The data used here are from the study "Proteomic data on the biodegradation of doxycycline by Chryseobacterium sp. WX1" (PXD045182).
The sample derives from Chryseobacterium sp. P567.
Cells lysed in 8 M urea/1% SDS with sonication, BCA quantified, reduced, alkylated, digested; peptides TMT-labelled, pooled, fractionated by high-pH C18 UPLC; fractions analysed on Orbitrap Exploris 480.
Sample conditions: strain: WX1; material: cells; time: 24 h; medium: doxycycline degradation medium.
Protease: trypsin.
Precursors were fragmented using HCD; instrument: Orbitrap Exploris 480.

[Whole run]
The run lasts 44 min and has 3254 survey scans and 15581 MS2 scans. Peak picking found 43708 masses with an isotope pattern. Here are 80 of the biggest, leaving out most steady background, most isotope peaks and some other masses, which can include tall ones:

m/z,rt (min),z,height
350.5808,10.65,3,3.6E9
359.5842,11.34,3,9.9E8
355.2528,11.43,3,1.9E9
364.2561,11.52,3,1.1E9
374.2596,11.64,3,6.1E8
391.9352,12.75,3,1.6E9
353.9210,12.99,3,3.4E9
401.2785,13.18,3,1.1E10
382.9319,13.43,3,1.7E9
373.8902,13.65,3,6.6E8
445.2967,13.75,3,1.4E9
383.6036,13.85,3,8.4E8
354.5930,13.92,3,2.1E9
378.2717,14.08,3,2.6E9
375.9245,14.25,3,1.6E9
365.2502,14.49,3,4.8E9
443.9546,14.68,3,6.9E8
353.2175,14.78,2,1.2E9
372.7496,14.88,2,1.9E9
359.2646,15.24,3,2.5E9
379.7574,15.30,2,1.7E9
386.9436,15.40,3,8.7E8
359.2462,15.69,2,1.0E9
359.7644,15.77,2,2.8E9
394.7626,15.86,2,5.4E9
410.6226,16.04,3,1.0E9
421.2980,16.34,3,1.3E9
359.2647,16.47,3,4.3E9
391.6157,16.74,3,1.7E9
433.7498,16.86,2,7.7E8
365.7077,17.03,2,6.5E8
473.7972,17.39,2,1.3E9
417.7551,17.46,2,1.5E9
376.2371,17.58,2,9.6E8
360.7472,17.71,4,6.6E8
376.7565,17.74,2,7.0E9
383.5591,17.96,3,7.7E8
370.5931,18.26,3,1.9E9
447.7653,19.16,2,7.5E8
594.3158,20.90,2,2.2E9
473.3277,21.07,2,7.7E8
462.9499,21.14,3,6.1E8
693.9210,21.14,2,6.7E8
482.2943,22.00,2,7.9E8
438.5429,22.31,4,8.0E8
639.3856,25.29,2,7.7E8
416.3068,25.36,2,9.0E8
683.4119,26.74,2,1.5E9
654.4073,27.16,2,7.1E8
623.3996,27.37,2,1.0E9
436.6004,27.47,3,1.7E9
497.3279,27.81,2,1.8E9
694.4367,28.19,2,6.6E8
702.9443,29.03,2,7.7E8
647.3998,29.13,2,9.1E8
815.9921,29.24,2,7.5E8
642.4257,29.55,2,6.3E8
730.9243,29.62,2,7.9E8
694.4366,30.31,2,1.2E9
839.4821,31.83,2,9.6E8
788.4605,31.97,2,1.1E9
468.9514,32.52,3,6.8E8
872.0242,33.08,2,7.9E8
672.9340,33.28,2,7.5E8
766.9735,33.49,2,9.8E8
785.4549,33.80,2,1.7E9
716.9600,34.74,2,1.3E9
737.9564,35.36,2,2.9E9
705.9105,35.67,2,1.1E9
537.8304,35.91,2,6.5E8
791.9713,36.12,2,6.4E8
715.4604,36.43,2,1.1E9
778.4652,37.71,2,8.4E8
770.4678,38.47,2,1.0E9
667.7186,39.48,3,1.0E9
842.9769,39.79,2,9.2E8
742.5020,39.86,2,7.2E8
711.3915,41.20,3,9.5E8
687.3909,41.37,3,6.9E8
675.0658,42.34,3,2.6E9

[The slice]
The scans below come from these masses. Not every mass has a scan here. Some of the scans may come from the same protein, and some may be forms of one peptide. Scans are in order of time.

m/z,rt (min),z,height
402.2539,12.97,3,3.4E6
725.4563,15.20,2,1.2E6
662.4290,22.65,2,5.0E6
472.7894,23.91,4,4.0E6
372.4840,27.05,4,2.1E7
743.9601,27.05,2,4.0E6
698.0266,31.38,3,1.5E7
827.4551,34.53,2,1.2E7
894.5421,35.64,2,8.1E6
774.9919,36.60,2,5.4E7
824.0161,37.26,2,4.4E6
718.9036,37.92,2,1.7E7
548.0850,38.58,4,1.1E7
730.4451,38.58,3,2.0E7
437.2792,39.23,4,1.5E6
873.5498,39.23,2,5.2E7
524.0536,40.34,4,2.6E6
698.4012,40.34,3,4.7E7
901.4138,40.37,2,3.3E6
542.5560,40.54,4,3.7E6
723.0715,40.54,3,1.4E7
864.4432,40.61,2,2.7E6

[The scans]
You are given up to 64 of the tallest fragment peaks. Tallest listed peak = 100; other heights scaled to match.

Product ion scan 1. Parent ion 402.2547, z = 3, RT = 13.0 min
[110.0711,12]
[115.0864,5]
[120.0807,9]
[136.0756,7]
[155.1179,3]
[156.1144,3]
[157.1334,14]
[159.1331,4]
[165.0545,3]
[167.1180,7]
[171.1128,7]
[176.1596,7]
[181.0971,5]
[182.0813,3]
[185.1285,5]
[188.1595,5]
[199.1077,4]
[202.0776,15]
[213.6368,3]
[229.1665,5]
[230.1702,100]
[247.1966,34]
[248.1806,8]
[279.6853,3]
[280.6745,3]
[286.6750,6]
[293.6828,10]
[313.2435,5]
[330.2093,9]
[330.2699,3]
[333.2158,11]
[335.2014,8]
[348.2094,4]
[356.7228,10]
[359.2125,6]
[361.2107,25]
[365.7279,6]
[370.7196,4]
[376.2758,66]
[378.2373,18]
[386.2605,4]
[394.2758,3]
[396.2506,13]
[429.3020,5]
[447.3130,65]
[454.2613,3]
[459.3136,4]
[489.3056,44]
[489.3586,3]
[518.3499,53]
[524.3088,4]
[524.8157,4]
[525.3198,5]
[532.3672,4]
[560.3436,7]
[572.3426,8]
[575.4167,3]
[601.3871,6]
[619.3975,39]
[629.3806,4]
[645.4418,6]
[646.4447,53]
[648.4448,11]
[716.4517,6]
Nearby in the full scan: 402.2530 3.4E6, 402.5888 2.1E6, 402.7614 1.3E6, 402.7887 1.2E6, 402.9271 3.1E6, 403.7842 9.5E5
Proposed sequence: MK(tmt)PTAAK(tmt) - 98%
From: Large ribosomal subunit protein uL1 (rplA, A0A1Z3W5K2, Chryseobacterium indologenes)
Peak identities: 230.1702 cleaved tag; 293.6828 b3++; 335.2014 b4-H2O++; 370.7196 b5-H2O++; 376.2758 y1; 396.2506 p-H2O+++; 429.3020 y2-H2O; 447.3130 y2; 489.3056 b2; 518.3499 y3; 601.3871 y4-H2O; 619.3975 y4; 716.4517 y5

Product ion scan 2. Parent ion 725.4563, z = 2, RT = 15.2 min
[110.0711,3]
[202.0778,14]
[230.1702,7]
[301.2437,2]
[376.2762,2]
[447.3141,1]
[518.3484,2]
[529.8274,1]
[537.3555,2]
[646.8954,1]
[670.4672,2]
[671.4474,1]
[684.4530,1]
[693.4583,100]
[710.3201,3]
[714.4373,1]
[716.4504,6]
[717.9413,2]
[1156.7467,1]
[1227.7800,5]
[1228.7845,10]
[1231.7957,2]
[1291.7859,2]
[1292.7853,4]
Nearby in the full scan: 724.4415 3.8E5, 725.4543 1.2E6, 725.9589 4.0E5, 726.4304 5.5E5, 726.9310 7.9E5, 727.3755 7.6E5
Against scan 1, this peptide measures about 245.16 Da heavier. Shared peaks include scan 1's y1, y2, y3 and y5.
Proposed sequence: (tmt)-M(ox)K(tmt)PTAAK(tmt) - 90%
From: Large ribosomal subunit protein uL1 (rplA, A0A1Z3W5K2, Chryseobacterium indologenes)
Peak identities: 230.1702 cleaved tag; 376.2762 y1; 447.3141 y2; 518.3484 y3; 537.3555 y6++; 670.4672 b2-CH4SO; 693.4583 p-CH4SO++; 716.4504 y5

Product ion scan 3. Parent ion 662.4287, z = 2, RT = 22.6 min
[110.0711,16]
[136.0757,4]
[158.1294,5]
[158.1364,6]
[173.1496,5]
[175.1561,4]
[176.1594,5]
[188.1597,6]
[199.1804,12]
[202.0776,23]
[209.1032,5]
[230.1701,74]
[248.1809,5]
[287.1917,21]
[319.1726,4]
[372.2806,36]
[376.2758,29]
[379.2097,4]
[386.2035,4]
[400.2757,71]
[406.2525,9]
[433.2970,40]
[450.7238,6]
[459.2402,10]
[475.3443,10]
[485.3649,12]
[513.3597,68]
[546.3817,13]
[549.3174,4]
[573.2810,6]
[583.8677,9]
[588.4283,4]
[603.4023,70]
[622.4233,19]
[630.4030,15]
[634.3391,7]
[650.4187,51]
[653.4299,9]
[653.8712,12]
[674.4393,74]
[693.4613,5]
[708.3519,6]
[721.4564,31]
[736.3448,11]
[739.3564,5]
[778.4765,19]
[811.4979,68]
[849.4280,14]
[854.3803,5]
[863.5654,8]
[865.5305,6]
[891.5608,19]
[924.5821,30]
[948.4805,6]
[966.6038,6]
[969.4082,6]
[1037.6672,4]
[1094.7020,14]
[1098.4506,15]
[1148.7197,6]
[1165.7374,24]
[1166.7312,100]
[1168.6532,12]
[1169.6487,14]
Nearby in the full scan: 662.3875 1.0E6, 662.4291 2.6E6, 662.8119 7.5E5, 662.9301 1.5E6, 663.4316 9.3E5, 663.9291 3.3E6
Proposed sequence: (tmt)-GIIHAGIGK(tmt) - 99%
From: Large ribosomal subunit protein uL1 (rplA, A0A1Z3W5K2, Chryseobacterium indologenes)
Peak identities: 110.0711 Imm-H; 209.1032 internal HA; 230.1701 cleaved tag; 287.1917 b1; 372.2806 a2; 376.2758 y1; 379.2097 internal IHAG; 400.2757 b2; 406.2525 y6++; 433.2970 y2; 485.3649 a3; 513.3597 b3; 546.3817 y3; 603.4023 y4; 622.4233 a4; 650.4187 b4; 653.4299 p-H2O++; 674.4393 y5; 693.4613 a5; 721.4564 b5; 778.4765 b6; 811.4979 y6; 863.5654 a7; 891.5608 b7; 924.5821 y7; 1037.6672 y8

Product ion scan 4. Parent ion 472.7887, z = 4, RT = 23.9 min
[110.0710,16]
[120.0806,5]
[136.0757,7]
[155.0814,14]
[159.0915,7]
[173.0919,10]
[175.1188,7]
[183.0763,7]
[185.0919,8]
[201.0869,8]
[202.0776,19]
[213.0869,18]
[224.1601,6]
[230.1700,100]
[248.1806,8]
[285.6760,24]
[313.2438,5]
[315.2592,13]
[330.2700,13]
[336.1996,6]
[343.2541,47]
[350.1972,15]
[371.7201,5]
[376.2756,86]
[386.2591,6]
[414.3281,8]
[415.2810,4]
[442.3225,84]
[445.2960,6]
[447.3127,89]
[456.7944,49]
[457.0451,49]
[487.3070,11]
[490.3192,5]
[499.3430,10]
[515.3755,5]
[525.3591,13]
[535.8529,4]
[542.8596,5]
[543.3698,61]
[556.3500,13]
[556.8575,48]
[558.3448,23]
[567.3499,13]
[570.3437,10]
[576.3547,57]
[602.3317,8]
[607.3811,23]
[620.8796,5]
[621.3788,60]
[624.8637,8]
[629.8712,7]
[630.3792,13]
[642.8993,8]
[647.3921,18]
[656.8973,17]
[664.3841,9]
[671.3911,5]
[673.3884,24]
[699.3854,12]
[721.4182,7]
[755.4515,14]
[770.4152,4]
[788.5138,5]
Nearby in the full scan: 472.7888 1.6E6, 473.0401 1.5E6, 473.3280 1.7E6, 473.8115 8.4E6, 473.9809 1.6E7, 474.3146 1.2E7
Proposed sequence: (tmt)-LVTPDK(tmt)EAEAK(tmt) - 99%
From: Large ribosomal subunit protein uL1 (rplA, A0A1Z3W5K2, Chryseobacterium indologenes)
Peak identities: 173.0919 internal EA-CO; 183.0763 internal EA-H2O; 185.0919 internal PD-CO; 201.0869 internal EA; 213.0869 internal PD; 224.1601 y2++; 230.1700 cleaved tag; 315.2592 a1; 343.2541 b1; 376.2756 y1; 414.3281 a2; 442.3225 b2; 447.3127 y2; 487.3070 internal K(tmt)E; 515.3755 a3; 525.3591 b3-H2O; 543.3698 b3; 556.8575 b6++; 558.3448 y3-H2O; 567.3499 y6++; 570.3437 internal PDK(tmt); 576.3547 y3; 602.3317 internal DK(tmt)E; 621.3788 b7++; 624.8637 y7++; 647.3921 y4; 656.8973 b8++; 664.3841 y8-H2O++; 671.3911 internal TPDK(tmt); 673.3884 y8++; 699.3854 internal PDK(tmt)E; 721.4182 b9++; 755.4515 b5

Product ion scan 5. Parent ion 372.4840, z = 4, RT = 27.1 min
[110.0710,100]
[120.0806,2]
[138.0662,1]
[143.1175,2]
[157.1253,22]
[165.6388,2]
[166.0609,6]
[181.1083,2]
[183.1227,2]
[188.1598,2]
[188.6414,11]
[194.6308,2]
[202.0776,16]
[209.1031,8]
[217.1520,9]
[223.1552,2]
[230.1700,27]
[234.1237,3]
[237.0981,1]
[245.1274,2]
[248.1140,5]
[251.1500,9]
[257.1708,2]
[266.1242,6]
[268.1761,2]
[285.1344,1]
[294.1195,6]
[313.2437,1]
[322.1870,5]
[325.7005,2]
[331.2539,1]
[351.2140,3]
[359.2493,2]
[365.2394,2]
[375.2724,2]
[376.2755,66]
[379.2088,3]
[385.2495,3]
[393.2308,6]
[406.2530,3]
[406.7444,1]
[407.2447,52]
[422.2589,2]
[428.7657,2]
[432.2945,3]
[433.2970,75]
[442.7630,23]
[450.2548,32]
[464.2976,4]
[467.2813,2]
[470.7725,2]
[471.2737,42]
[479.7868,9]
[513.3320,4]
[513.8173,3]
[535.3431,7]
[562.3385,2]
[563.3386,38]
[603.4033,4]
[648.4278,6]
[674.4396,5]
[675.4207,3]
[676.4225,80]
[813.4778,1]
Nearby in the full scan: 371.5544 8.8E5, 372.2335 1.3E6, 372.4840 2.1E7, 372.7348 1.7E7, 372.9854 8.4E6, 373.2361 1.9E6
Compared with scan 3, this peptide measures about 163.06 Da heavier. The peaks in common include that scan's y1, y2, y4, y5 and y6++. Moved by the same mass: scan 3's b1 to 450.2548 (b2 here), b2 to 563.3386 (b3 here), b3 to 676.4225 (b4 here), b4 to 813.4778 (b5 here).
Proposed sequence: (tmt)-YGIIHAGIGK(tmt) - 99%
From: Large ribosomal subunit protein uL1 (rplA, A0A1Z3W5K2, Chryseobacterium indologenes)
Peak identities: 110.0710 Imm-H; 181.1083 internal HA-CO; 188.6414 y1++; 209.1031 internal HA; 217.1520 y2++; 223.1552 internal IH-CO; 230.1700 cleaved tag; 251.1500 internal IH; 266.1242 internal HAG; 322.1870 internal IHA; 359.2493 y1-NH3; 365.2394 a1; 376.2755 y1; 379.2088 internal IHAG; 393.2308 b1; 406.2530 y6++; 407.2447 b5++; 422.2589 a2; 433.2970 y2; 442.7630 b6++; 450.2548 b2; 471.2737 b7++; 535.3431 a3; 563.3386 b3; 603.4033 y4; 648.4278 a4; 674.4396 y5; 676.4225 b4; 813.4778 b5

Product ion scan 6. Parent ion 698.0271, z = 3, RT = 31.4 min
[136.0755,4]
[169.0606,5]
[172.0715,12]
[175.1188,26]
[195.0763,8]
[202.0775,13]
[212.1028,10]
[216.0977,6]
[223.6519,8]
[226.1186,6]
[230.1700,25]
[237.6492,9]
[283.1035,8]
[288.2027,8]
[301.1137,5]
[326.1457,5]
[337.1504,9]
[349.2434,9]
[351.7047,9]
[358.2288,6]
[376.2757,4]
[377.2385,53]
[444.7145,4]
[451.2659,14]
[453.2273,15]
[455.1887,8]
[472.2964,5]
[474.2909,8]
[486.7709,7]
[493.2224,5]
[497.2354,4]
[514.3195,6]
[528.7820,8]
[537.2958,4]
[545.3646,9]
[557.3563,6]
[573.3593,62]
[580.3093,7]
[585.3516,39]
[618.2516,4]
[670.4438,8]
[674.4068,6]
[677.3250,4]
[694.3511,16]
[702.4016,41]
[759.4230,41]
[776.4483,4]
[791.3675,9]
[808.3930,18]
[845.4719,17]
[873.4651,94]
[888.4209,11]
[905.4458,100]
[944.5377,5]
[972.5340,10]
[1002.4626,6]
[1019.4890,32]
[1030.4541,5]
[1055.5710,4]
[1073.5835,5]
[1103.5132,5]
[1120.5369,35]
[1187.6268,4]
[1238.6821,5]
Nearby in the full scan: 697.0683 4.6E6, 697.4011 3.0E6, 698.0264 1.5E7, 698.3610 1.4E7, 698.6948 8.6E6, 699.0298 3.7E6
Proposed sequence: (tmt)-FPVEGNVTNPNNEYIR - 99%
From: Efflux RND transporter periplasmic adaptor subunit (EU348_05145, A0A411DJS4, Chryseobacterium indologenes)
Peak identities: 136.0755 Imm-Y; 172.0715 internal GN; 175.1188 y1; 212.1028 internal NP; 216.0977 internal TN; 230.1700 cleaved tag; 283.1035 internal EGN-H2O; 288.2027 y2; 301.1137 internal EGN; 326.1457 internal NPN; 349.2434 a1; 377.2385 b1; 444.7145 y7-NH3++; 451.2659 y3; 453.2273 y7++; 455.1887 internal PNNE; 474.2909 b2; 497.2354 internal PVEGN; 545.3646 a3; 573.3593 b3; 580.3093 y4; 618.2516 internal PNNEY; 674.4068 a4; 677.3250 y5-NH3; 694.3511 y5; 702.4016 b4; 759.4230 b5; 791.3675 y6-NH3; 808.3930 y6; 845.4719 a6; 873.4651 b6; 888.4209 y7-NH3; 905.4458 y7; 944.5377 a7; 972.5340 b7; 1002.4626 y8-NH3; 1019.4890 y8; 1055.5710 b8-H2O; 1073.5835 b8; 1103.5132 y9-NH3; 1120.5369 y9; 1187.6268 b9

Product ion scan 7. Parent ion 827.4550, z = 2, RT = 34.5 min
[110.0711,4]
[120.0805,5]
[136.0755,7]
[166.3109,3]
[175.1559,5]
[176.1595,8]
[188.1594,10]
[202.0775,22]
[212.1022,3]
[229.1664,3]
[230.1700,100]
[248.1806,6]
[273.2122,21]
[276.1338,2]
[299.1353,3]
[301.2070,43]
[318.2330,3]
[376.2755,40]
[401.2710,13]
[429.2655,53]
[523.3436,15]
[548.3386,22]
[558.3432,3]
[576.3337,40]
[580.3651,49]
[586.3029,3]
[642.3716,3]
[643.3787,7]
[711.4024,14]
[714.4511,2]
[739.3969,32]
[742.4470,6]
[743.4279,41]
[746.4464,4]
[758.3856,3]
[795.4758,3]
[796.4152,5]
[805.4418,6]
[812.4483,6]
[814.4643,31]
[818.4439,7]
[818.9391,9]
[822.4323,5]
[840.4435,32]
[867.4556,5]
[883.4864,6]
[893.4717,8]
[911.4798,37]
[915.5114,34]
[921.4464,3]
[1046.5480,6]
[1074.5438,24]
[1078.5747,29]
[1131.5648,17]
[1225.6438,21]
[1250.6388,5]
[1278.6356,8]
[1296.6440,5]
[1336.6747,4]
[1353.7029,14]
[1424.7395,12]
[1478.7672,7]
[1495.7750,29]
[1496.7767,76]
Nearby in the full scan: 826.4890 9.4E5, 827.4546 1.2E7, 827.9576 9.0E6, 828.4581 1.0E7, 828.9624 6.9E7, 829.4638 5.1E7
Proposed sequence: (tmt)-AQFYTAYGFK(tmt) - 99%
From: Carboxypeptidase-like regulatory domain-containing protein (EU348_13725, A0A411DP94, Chryseobacterium indologenes)
Peak identities: 120.0805 Imm-F; 136.0755 Imm-Y; 230.1700 cleaved tag; 273.2122 a1; 276.1338 internal QF; 301.2070 b1; 376.2755 y1; 401.2710 a2; 429.2655 b2; 523.3436 y2; 548.3386 a3; 576.3337 b3; 580.3651 y3; 711.4024 a4; 739.3969 b4; 743.4279 y4; 812.4483 a5; 814.4643 y5; 818.4439 p-H2O++; 818.9391 p-NH3++; 822.4323 b5-H2O; 840.4435 b5; 883.4864 a6; 893.4717 b6-H2O; 911.4798 b6; 915.5114 y6; 1046.5480 a7; 1074.5438 b7; 1078.5747 y7; 1131.5648 b8; 1225.6438 y8; 1250.6388 a9; 1278.6356 b9; 1336.6747 y9-NH3; 1353.7029 y9

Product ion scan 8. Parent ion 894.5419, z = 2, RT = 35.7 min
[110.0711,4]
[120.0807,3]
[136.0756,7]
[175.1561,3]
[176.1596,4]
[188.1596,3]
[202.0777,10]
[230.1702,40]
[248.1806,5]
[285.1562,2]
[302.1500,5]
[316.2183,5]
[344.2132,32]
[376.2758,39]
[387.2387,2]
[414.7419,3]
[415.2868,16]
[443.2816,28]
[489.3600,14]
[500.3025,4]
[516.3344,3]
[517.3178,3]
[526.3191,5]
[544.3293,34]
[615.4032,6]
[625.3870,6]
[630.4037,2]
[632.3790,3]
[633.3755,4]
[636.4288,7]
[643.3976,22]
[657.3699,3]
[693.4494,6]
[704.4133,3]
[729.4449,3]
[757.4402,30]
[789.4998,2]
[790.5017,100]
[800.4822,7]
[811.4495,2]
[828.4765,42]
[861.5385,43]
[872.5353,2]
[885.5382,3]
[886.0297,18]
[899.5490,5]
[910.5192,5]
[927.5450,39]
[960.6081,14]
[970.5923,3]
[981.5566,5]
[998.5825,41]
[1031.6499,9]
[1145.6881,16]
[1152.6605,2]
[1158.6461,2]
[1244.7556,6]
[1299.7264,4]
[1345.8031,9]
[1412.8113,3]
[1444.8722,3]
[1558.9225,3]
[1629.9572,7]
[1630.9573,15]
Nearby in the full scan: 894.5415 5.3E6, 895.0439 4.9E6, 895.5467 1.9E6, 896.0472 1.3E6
Proposed sequence: (tmt)-NVTVNAVAPGFIK(tmt) - 99%
From: 3-oxoacyl-ACP reductase FabG (fabG, A0A411DNT9, Chryseobacterium indologenes)
Peak identities: 120.0807 Imm-F; 230.1702 cleaved tag; 285.1562 internal VNA; 302.1500 internal PGF; 316.2183 a1; 344.2132 b1; 376.2758 y1; 415.2868 a2; 443.2816 b2; 489.3600 y2; 526.3191 b3-H2O; 544.3293 b3; 615.4032 a4; 625.3870 b4-H2O; 636.4288 y3; 643.3976 b4; 693.4494 y4; 729.4449 a5; 757.4402 b5; 790.5017 y5; 800.4822 a6; 811.4495 b6-NH3; 828.4765 b6; 861.5385 y6; 885.5382 p-H2O++; 886.0297 p-NH3++; 899.5490 a7; 910.5192 b7-NH3; 927.5450 b7; 960.6081 y7; 970.5923 a8; 981.5566 b8-NH3; 998.5825 b8; 1031.6499 y8; 1145.6881 y9; 1152.6605 b10; 1244.7556 y10; 1299.7264 b11; 1345.8031 y11; 1412.8113 b12; 1444.8722 y12

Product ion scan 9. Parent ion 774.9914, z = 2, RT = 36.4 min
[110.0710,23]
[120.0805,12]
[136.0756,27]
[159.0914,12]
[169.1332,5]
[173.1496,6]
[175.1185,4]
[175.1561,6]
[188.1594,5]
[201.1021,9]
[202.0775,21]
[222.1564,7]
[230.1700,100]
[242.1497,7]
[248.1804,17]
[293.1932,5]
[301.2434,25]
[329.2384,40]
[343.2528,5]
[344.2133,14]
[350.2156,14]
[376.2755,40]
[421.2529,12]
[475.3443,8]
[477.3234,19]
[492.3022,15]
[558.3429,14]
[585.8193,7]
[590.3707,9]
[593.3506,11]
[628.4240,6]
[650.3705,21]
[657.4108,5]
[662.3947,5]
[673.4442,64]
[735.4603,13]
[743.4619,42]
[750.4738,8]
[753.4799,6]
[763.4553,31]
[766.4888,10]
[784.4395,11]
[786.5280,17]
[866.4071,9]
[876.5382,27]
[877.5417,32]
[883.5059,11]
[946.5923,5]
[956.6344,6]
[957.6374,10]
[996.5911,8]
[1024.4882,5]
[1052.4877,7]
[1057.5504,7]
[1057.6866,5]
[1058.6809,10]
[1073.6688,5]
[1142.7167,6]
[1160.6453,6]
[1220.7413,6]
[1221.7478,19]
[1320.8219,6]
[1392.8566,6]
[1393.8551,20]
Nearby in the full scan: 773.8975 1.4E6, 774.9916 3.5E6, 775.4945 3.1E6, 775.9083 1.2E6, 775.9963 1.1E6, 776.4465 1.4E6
Proposed sequence: (tmt)-VYTGILPVTK(tmt) - 99%
From: M48 family peptidase (EU348_13420, A0A411DP76, Chryseobacterium indologenes)
Peak identities: 136.0756 Imm-Y; 230.1700 cleaved tag; 301.2434 a1; 329.2384 b1; 376.2755 y1; 477.3234 y2; 492.3022 b2; 593.3506 b3; 650.3705 b4; 673.4442 y4; 735.4603 a5; 763.4553 b5; 786.5280 y5; 876.5382 b6; 956.6344 y7; 1057.6866 y8; 1220.7413 y9

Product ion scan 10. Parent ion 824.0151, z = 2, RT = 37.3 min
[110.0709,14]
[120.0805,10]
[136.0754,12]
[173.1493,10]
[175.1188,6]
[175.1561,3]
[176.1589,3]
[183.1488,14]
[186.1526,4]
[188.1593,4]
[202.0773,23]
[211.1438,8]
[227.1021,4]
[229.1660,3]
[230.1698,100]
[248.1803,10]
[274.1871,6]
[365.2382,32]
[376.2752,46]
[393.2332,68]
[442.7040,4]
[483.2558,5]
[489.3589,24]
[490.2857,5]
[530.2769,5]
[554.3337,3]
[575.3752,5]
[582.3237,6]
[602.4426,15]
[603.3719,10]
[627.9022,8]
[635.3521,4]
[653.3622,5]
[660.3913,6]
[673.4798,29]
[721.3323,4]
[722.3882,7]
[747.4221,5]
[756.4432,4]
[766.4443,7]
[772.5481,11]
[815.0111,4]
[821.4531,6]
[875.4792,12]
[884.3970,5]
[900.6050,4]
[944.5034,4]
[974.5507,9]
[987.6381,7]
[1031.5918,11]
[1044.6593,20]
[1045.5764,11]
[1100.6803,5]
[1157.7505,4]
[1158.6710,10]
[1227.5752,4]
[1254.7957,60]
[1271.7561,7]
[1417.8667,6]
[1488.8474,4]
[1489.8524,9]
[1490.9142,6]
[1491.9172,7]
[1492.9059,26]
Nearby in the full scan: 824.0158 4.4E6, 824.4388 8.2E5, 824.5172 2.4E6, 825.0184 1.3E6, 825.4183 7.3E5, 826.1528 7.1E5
Proposed sequence: (tmt)-YPIGSQVALLK(tmt) - 99%
From: M48 family peptidase (EU348_13420, A0A411DP76, Chryseobacterium indologenes)
Peak identities: 136.0754 Imm-Y; 183.1488 internal PI-CO; 211.1438 internal PI; 230.1698 cleaved tag; 365.2382 a1; 376.2752 y1; 393.2332 b1; 483.2558 internal PIGSQ; 489.3589 y2; 490.2857 b2; 575.3752 a3; 582.3237 internal PIGSQV; 602.4426 y3; 603.3719 b3; 627.9022 y10++; 660.3913 b4; 673.4798 y4; 747.4221 b5; 772.5481 y5; 815.0111 p-H2O++; 875.4792 b6; 900.6050 y6; 974.5507 b7; 987.6381 y7; 1044.6593 y8; 1045.5764 b8; 1157.7505 y9; 1158.6710 b9; 1254.7957 y10; 1271.7561 b10

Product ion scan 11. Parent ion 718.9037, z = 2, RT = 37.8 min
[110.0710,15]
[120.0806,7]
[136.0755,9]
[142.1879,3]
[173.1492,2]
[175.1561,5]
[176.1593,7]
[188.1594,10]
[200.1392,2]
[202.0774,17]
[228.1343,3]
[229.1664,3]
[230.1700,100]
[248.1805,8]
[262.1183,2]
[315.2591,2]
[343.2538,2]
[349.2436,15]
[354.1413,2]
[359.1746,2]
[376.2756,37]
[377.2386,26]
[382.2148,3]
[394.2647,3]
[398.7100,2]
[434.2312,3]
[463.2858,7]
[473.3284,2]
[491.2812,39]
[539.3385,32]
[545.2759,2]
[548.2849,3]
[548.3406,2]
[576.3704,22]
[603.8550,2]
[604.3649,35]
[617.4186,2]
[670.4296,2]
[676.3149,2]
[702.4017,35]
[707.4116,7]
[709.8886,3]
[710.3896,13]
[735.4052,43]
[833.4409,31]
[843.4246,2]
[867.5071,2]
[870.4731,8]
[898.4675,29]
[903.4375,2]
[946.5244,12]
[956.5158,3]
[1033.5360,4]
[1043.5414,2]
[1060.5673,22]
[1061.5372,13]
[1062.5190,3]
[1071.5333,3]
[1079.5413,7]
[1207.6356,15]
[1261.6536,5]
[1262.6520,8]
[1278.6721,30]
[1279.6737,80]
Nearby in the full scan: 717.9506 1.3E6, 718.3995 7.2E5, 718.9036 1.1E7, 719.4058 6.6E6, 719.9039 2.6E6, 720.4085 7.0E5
Proposed sequence: (tmt)-FNLMYYK(tmt) - 99%
From: Carboxypeptidase-like regulatory domain-containing protein (EU348_13725, A0A411DP94, Chryseobacterium indologenes)
Peak identities: 120.0806 Imm-F; 136.0755 Imm-Y; 200.1392 internal NL-CO; 228.1343 internal NL; 230.1700 cleaved tag; 349.2436 a1; 359.1746 internal NLM; 376.2756 y1; 377.2386 b1; 463.2858 a2; 491.2812 b2; 539.3385 y2; 576.3704 a3; 604.3649 b3; 702.4017 y3; 707.4116 a4; 710.3896 p-NH3++; 735.4052 b4; 833.4409 y4; 870.4731 a5; 898.4675 b5; 946.5244 y5; 1033.5360 a6; 1060.5673 y6; 1061.5372 b6

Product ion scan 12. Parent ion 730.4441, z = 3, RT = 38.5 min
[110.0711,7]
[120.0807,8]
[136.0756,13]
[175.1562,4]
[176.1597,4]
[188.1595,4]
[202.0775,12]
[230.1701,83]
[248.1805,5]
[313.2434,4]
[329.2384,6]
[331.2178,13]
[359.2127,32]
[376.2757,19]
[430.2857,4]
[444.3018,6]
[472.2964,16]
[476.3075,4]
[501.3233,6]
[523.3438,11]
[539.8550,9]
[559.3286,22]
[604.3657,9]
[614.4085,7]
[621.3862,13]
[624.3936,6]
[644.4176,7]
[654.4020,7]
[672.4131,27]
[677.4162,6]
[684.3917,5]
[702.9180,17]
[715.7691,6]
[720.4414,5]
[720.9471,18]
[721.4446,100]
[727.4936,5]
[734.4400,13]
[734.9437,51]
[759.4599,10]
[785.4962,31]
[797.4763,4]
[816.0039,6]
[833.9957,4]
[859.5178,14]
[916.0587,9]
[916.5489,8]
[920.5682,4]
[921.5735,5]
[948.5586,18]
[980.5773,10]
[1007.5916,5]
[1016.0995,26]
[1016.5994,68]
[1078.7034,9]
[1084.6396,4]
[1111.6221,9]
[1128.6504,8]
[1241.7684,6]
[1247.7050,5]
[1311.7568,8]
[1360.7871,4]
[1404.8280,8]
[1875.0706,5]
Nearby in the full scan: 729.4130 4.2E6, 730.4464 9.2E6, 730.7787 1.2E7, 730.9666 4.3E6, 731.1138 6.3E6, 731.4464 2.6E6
Proposed sequence: (tmt)-EISIIYYK(tmt)PTFK(tmt) - 99%
From: LysR family transcriptional regulator (EU348_13060, A0A411DNW0, Chryseobacterium indologenes)
Peak identities: 120.0807 Imm-F; 136.0756 Imm-Y; 230.1701 cleaved tag; 331.2178 a1; 359.2127 b1; 376.2757 y1; 444.3018 a2; 472.2964 b2; 523.3438 y2; 539.8550 y5++; 559.3286 b3; 621.3862 y6++; 624.3936 y3; 644.4176 a4; 654.4020 b4-H2O; 672.4131 b4; 684.3917 internal YYK(tmt); 702.9180 y7++; 721.4446 y4; 734.9437 b8++; 759.4599 y8++; 785.4962 b5; 797.4763 internal IYYK(tmt); 816.0039 y9++; 833.9957 b10++; 859.5178 y10++; 916.0587 y11++; 920.5682 a6; 948.5586 b6; 1078.7034 y5; 1111.6221 b7; 1241.7684 y6; 1404.8280 y7

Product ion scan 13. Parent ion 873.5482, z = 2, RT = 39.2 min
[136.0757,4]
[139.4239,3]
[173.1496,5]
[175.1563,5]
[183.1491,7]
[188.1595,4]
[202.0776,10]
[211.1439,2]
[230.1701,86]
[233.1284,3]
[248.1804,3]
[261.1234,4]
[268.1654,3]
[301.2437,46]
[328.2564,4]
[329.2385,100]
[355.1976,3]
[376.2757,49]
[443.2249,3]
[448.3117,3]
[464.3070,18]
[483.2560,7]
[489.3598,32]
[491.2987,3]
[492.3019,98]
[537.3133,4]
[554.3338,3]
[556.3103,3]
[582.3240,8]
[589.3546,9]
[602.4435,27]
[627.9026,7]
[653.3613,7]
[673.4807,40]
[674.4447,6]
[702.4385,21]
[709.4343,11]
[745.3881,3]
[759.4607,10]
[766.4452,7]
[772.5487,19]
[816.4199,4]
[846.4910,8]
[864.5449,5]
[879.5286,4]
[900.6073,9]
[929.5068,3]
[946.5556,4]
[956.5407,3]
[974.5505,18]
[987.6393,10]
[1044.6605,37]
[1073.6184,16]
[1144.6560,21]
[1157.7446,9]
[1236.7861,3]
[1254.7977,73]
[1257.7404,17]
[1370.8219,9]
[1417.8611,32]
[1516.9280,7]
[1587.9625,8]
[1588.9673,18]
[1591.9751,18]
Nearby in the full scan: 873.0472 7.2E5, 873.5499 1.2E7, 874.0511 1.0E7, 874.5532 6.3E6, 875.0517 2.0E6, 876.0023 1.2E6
Relative to scan 10, the neutral mass is about 99.07 Da heavier. The peaks in common include that scan's y4, y5, y6, y7, y8, y9, y10 and y10++. Moved by the same mass: that scan's b1 to 492.3019 (b2 here), b2 to 589.3546 (b3 here), b3 to 702.4385 (b4 here), b4 to 759.4607 (b5 here), b5 to 846.4910 (b6 here).
Proposed sequence: (tmt)-VYPIGSQVALLK(tmt) - 99%
From: M48 family peptidase (EU348_13420, A0A411DP76, Chryseobacterium indologenes)
Peak identities: 136.0757 Imm-Y; 183.1491 internal PI-CO; 211.1439 internal PI; 230.1701 cleaved tag; 233.1284 internal YP-CO; 261.1234 internal YP; 268.1654 internal PIG; 301.2437 a1; 329.2385 b1; 355.1976 internal PIGS; 376.2757 y1; 464.3070 a2; 483.2560 internal PIGSQ; 489.3598 y2; 492.3019 b2; 582.3240 internal PIGSQV; 589.3546 b3; 602.4435 y3; 627.9026 y10++; 673.4807 y4; 674.4447 a4; 702.4385 b4; 709.4343 y11++; 759.4607 b5; 772.5487 y5; 846.4910 b6; 864.5449 p-H2O++; 900.6073 y6; 946.5556 a7; 956.5407 b7-H2O; 974.5505 b7; 987.6393 y7; 1044.6605 y8; 1073.6184 b8; 1144.6560 b9; 1157.7446 y9; 1236.7861 y10-H2O; 1254.7977 y10; 1257.7404 b10; 1370.8219 b11; 1417.8611 y11

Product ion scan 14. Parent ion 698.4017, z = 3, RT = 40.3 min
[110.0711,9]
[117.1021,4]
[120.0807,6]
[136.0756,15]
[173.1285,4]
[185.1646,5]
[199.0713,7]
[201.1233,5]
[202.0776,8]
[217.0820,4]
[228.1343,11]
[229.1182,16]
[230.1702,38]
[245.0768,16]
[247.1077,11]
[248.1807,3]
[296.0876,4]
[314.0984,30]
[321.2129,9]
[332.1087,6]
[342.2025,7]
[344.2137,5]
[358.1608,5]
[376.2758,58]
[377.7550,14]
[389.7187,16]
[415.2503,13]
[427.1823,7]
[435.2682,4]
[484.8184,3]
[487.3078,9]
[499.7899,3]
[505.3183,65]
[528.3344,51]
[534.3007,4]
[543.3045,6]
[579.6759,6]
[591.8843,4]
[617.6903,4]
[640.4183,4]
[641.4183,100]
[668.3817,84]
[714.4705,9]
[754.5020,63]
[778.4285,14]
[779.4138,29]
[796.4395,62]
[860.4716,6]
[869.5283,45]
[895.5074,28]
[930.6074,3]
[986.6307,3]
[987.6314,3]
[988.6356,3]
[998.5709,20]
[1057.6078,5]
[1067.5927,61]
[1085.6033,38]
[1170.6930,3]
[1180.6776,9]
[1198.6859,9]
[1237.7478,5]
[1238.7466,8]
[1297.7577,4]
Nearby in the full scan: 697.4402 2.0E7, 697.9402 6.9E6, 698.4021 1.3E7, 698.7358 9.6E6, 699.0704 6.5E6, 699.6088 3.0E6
Proposed sequence: (tmt)-NALLLDESLVQYEK(tmt) - 99%
From: a variant or close relative of Efflux RND transporter periplasmic adaptor subunit (EU348_05145, A0A411DJS4, Chryseobacterium indologenes)
Peak identities: 136.0756 Imm-Y; 173.1285 internal SL-CO; 199.0713 internal ES-H2O; 201.1233 internal SL; 217.0820 internal ES; 228.1343 internal VQ; 229.1182 internal LD; 230.1702 cleaved tag; 245.0768 internal DE; 314.0984 internal DES-H2O; 332.1087 internal DES; 342.2025 internal LLD; 344.2137 b1; 358.1608 internal LDE; 376.2758 y1; 389.7187 y4-H2O++; 415.2503 b2; 487.3078 y2-H2O; 505.3183 y2; 528.3344 b3; 641.4183 b4; 668.3817 y3; 754.5020 b5; 778.4285 y4-H2O; 779.4138 y4-NH3; 796.4395 y4; 869.5283 b6; 895.5074 y5; 998.5709 b7; 1057.6078 a8; 1067.5927 b8-H2O; 1085.6033 b8; 1170.6930 a9; 1180.6776 b9-H2O; 1198.6859 b9; 1297.7577 b10

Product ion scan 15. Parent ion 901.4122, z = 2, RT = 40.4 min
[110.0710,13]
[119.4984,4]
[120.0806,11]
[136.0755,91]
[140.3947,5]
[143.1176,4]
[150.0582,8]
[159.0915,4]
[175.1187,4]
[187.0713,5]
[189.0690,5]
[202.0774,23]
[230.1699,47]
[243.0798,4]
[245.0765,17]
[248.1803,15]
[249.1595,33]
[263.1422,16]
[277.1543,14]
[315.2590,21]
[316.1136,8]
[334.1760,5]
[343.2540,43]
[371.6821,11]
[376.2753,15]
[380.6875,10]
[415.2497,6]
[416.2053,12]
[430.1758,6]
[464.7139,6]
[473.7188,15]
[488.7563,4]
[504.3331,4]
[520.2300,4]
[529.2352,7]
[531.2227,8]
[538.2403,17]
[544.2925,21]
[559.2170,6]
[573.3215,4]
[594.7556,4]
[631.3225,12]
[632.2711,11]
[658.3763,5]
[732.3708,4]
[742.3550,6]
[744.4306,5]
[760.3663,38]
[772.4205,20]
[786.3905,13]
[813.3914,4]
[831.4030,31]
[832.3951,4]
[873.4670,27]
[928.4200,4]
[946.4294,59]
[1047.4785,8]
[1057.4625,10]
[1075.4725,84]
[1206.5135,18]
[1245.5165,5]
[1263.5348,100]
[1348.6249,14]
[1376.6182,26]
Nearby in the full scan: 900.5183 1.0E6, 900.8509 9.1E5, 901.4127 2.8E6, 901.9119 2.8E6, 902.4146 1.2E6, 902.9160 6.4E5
Proposed sequence: (tmt)-GQESEADEMGLYLM - 99%
From: M48 family peptidase (EU348_13420, A0A411DP76, Chryseobacterium indologenes)
Peak identities: 136.0755 Imm-Y; 150.0582 y1; 187.0713 internal AD; 189.0690 internal MG; 230.1699 cleaved tag; 245.0765 internal DE; 249.1595 internal LY-CO; 263.1422 y2; 277.1543 internal LY; 316.1136 internal EAD; 334.1760 internal GLY; 415.2497 b2; 544.2925 b3; 631.3225 b4; 732.3708 a5; 742.3550 b5-H2O; 760.3663 b5; 813.3914 b6-H2O; 831.4030 b6; 928.4200 b7-H2O; 946.4294 b7; 1047.4785 a8; 1057.4625 b8-H2O; 1075.4725 b8; 1206.5135 b9; 1245.5165 b10-H2O; 1263.5348 b10; 1348.6249 a11; 1376.6182 b11

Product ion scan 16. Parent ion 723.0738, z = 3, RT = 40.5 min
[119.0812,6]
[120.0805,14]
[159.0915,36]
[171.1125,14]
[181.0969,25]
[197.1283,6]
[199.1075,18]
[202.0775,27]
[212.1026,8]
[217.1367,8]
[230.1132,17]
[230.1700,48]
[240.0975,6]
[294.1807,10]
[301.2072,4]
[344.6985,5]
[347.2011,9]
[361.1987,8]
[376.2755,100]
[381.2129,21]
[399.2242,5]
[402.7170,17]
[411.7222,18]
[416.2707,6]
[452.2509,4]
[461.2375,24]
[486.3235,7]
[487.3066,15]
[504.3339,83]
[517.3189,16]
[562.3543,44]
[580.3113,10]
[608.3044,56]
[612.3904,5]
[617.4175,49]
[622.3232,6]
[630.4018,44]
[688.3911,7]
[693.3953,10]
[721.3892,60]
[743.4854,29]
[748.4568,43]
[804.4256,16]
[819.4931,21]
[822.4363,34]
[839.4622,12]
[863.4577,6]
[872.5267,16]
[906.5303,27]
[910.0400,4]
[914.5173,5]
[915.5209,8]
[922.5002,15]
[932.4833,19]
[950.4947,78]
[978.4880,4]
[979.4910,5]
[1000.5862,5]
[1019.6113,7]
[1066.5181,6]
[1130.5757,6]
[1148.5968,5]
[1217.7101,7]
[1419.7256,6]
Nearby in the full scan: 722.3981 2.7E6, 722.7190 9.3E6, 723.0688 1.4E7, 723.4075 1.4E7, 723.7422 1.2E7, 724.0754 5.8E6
Proposed sequence: (tmt)-AC(cam)FITQPTLSAMIQK(tmt) - 99%
From: LysR family transcriptional regulator (EU348_13060, A0A411DNW0, Chryseobacterium indologenes)
Peak identities: 120.0805 Imm-F; 171.1125 internal PT-CO; 181.0969 internal PT-H2O; 199.1075 internal PT; 212.1026 internal TQ-H2O; 230.1132 internal TQ; 230.1700 cleaved tag; 301.2072 b1; 376.2755 y1; 399.2242 internal PTLS; 461.2375 b2; 486.3235 y2-H2O; 487.3066 y2-NH3; 504.3339 y2; 580.3113 a3; 608.3044 b3; 617.4175 y3; 693.3953 a4; 721.3892 b4; 748.4568 y4; 804.4256 b5-H2O; 819.4931 y5; 822.4363 b5; 906.5303 y6; 922.5002 a6; 932.4833 b6-H2O; 950.4947 b6; 1019.6113 y7; 1130.5757 b8-H2O; 1148.5968 b8; 1217.7101 y9

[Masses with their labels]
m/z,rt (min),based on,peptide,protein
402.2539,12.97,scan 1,MK(tmt)PTAAK(tmt),rplA
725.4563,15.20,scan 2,(tmt)-M(ox)K(tmt)PTAAK(tmt),rplA
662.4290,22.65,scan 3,(tmt)-GIIHAGIGK(tmt),rplA
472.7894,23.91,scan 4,(tmt)-LVTPDK(tmt)EAEAK(tmt),rplA
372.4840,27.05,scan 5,(tmt)-YGIIHAGIGK(tmt),rplA
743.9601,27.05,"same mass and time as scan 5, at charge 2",(tmt)-YGIIHAGIGK(tmt),rplA
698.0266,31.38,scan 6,(tmt)-FPVEGNVTNPNNEYIR,Efflux RND transporter periplasmic adaptor subunit (A0A411DJS4)
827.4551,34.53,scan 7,(tmt)-AQFYTAYGFK(tmt),Carboxypeptidase-like regulatory domain-containing protein (A0A411DP94)
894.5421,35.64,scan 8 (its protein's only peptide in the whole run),(tmt)-NVTVNAVAPGFIK(tmt),fabG (rests on one peptide)
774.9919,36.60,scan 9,(tmt)-VYTGILPVTK(tmt),M48 family peptidase (A0A411DP76)
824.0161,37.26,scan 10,(tmt)-YPIGSQVALLK(tmt),M48 family peptidase (A0A411DP76)
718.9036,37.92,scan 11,(tmt)-FNLMYYK(tmt),Carboxypeptidase-like regulatory domain-containing protein (A0A411DP94)
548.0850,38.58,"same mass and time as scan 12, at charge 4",(tmt)-EISIIYYK(tmt)PTFK(tmt),LysR family transcriptional regulator (A0A411DNW0)
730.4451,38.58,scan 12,(tmt)-EISIIYYK(tmt)PTFK(tmt),LysR family transcriptional regulator (A0A411DNW0)
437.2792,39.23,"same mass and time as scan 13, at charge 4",(tmt)-VYPIGSQVALLK(tmt),M48 family peptidase (A0A411DP76)
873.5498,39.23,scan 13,(tmt)-VYPIGSQVALLK(tmt),M48 family peptidase (A0A411DP76)
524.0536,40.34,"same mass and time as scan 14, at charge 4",(tmt)-NALLLDESLVQYEK(tmt),a variant or close relative of Efflux RND transporter periplasmic adaptor subunit (A0A411DJS4)
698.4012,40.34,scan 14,(tmt)-NALLLDESLVQYEK(tmt),a variant or close relative of Efflux RND transporter periplasmic adaptor subunit (A0A411DJS4)
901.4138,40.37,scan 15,(tmt)-GQESEADEMGLYLM,M48 family peptidase (A0A411DP76)
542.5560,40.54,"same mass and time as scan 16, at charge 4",(tmt)-AC(cam)FITQPTLSAMIQK(tmt),LysR family transcriptional regulator (A0A411DNW0)
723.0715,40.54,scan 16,(tmt)-AC(cam)FITQPTLSAMIQK(tmt),LysR family transcriptional regulator (A0A411DNW0)
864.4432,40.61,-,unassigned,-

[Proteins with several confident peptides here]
- Scans 1, 2, 3, 4 and 5: 4 peptides of Large ribosomal subunit protein uL1 (rplA, A0A1Z3W5K2, Chryseobacterium indologenes). These scans cover residues 78-88, 168-177 and 199-205 of its 230 residues.
- Scans 6 and 14: 2 peptides of Efflux RND transporter periplasmic adaptor subunit (EU348_05145, A0A411DJS4, Chryseobacterium indologenes) or of its close relatives.
- Scans 7 and 11: 2 peptides of Carboxypeptidase-like regulatory domain-containing protein (EU348_13725, A0A411DP94, Chryseobacterium indologenes). These scans cover residues 508-517 and 616-622 of its 855 residues.
- Scans 9, 10, 13 and 15: 4 peptides of M48 family peptidase (EU348_13420, A0A411DP76, Chryseobacterium indologenes). These scans cover residues 116-125, 179-190 and 194-207 of its 268 residues.
- Scans 12 and 16: 2 peptides of LysR family transcriptional regulator (EU348_13060, A0A411DNW0, Chryseobacterium indologenes). These scans cover residues 24-38 and 271-282 of its 316 residues.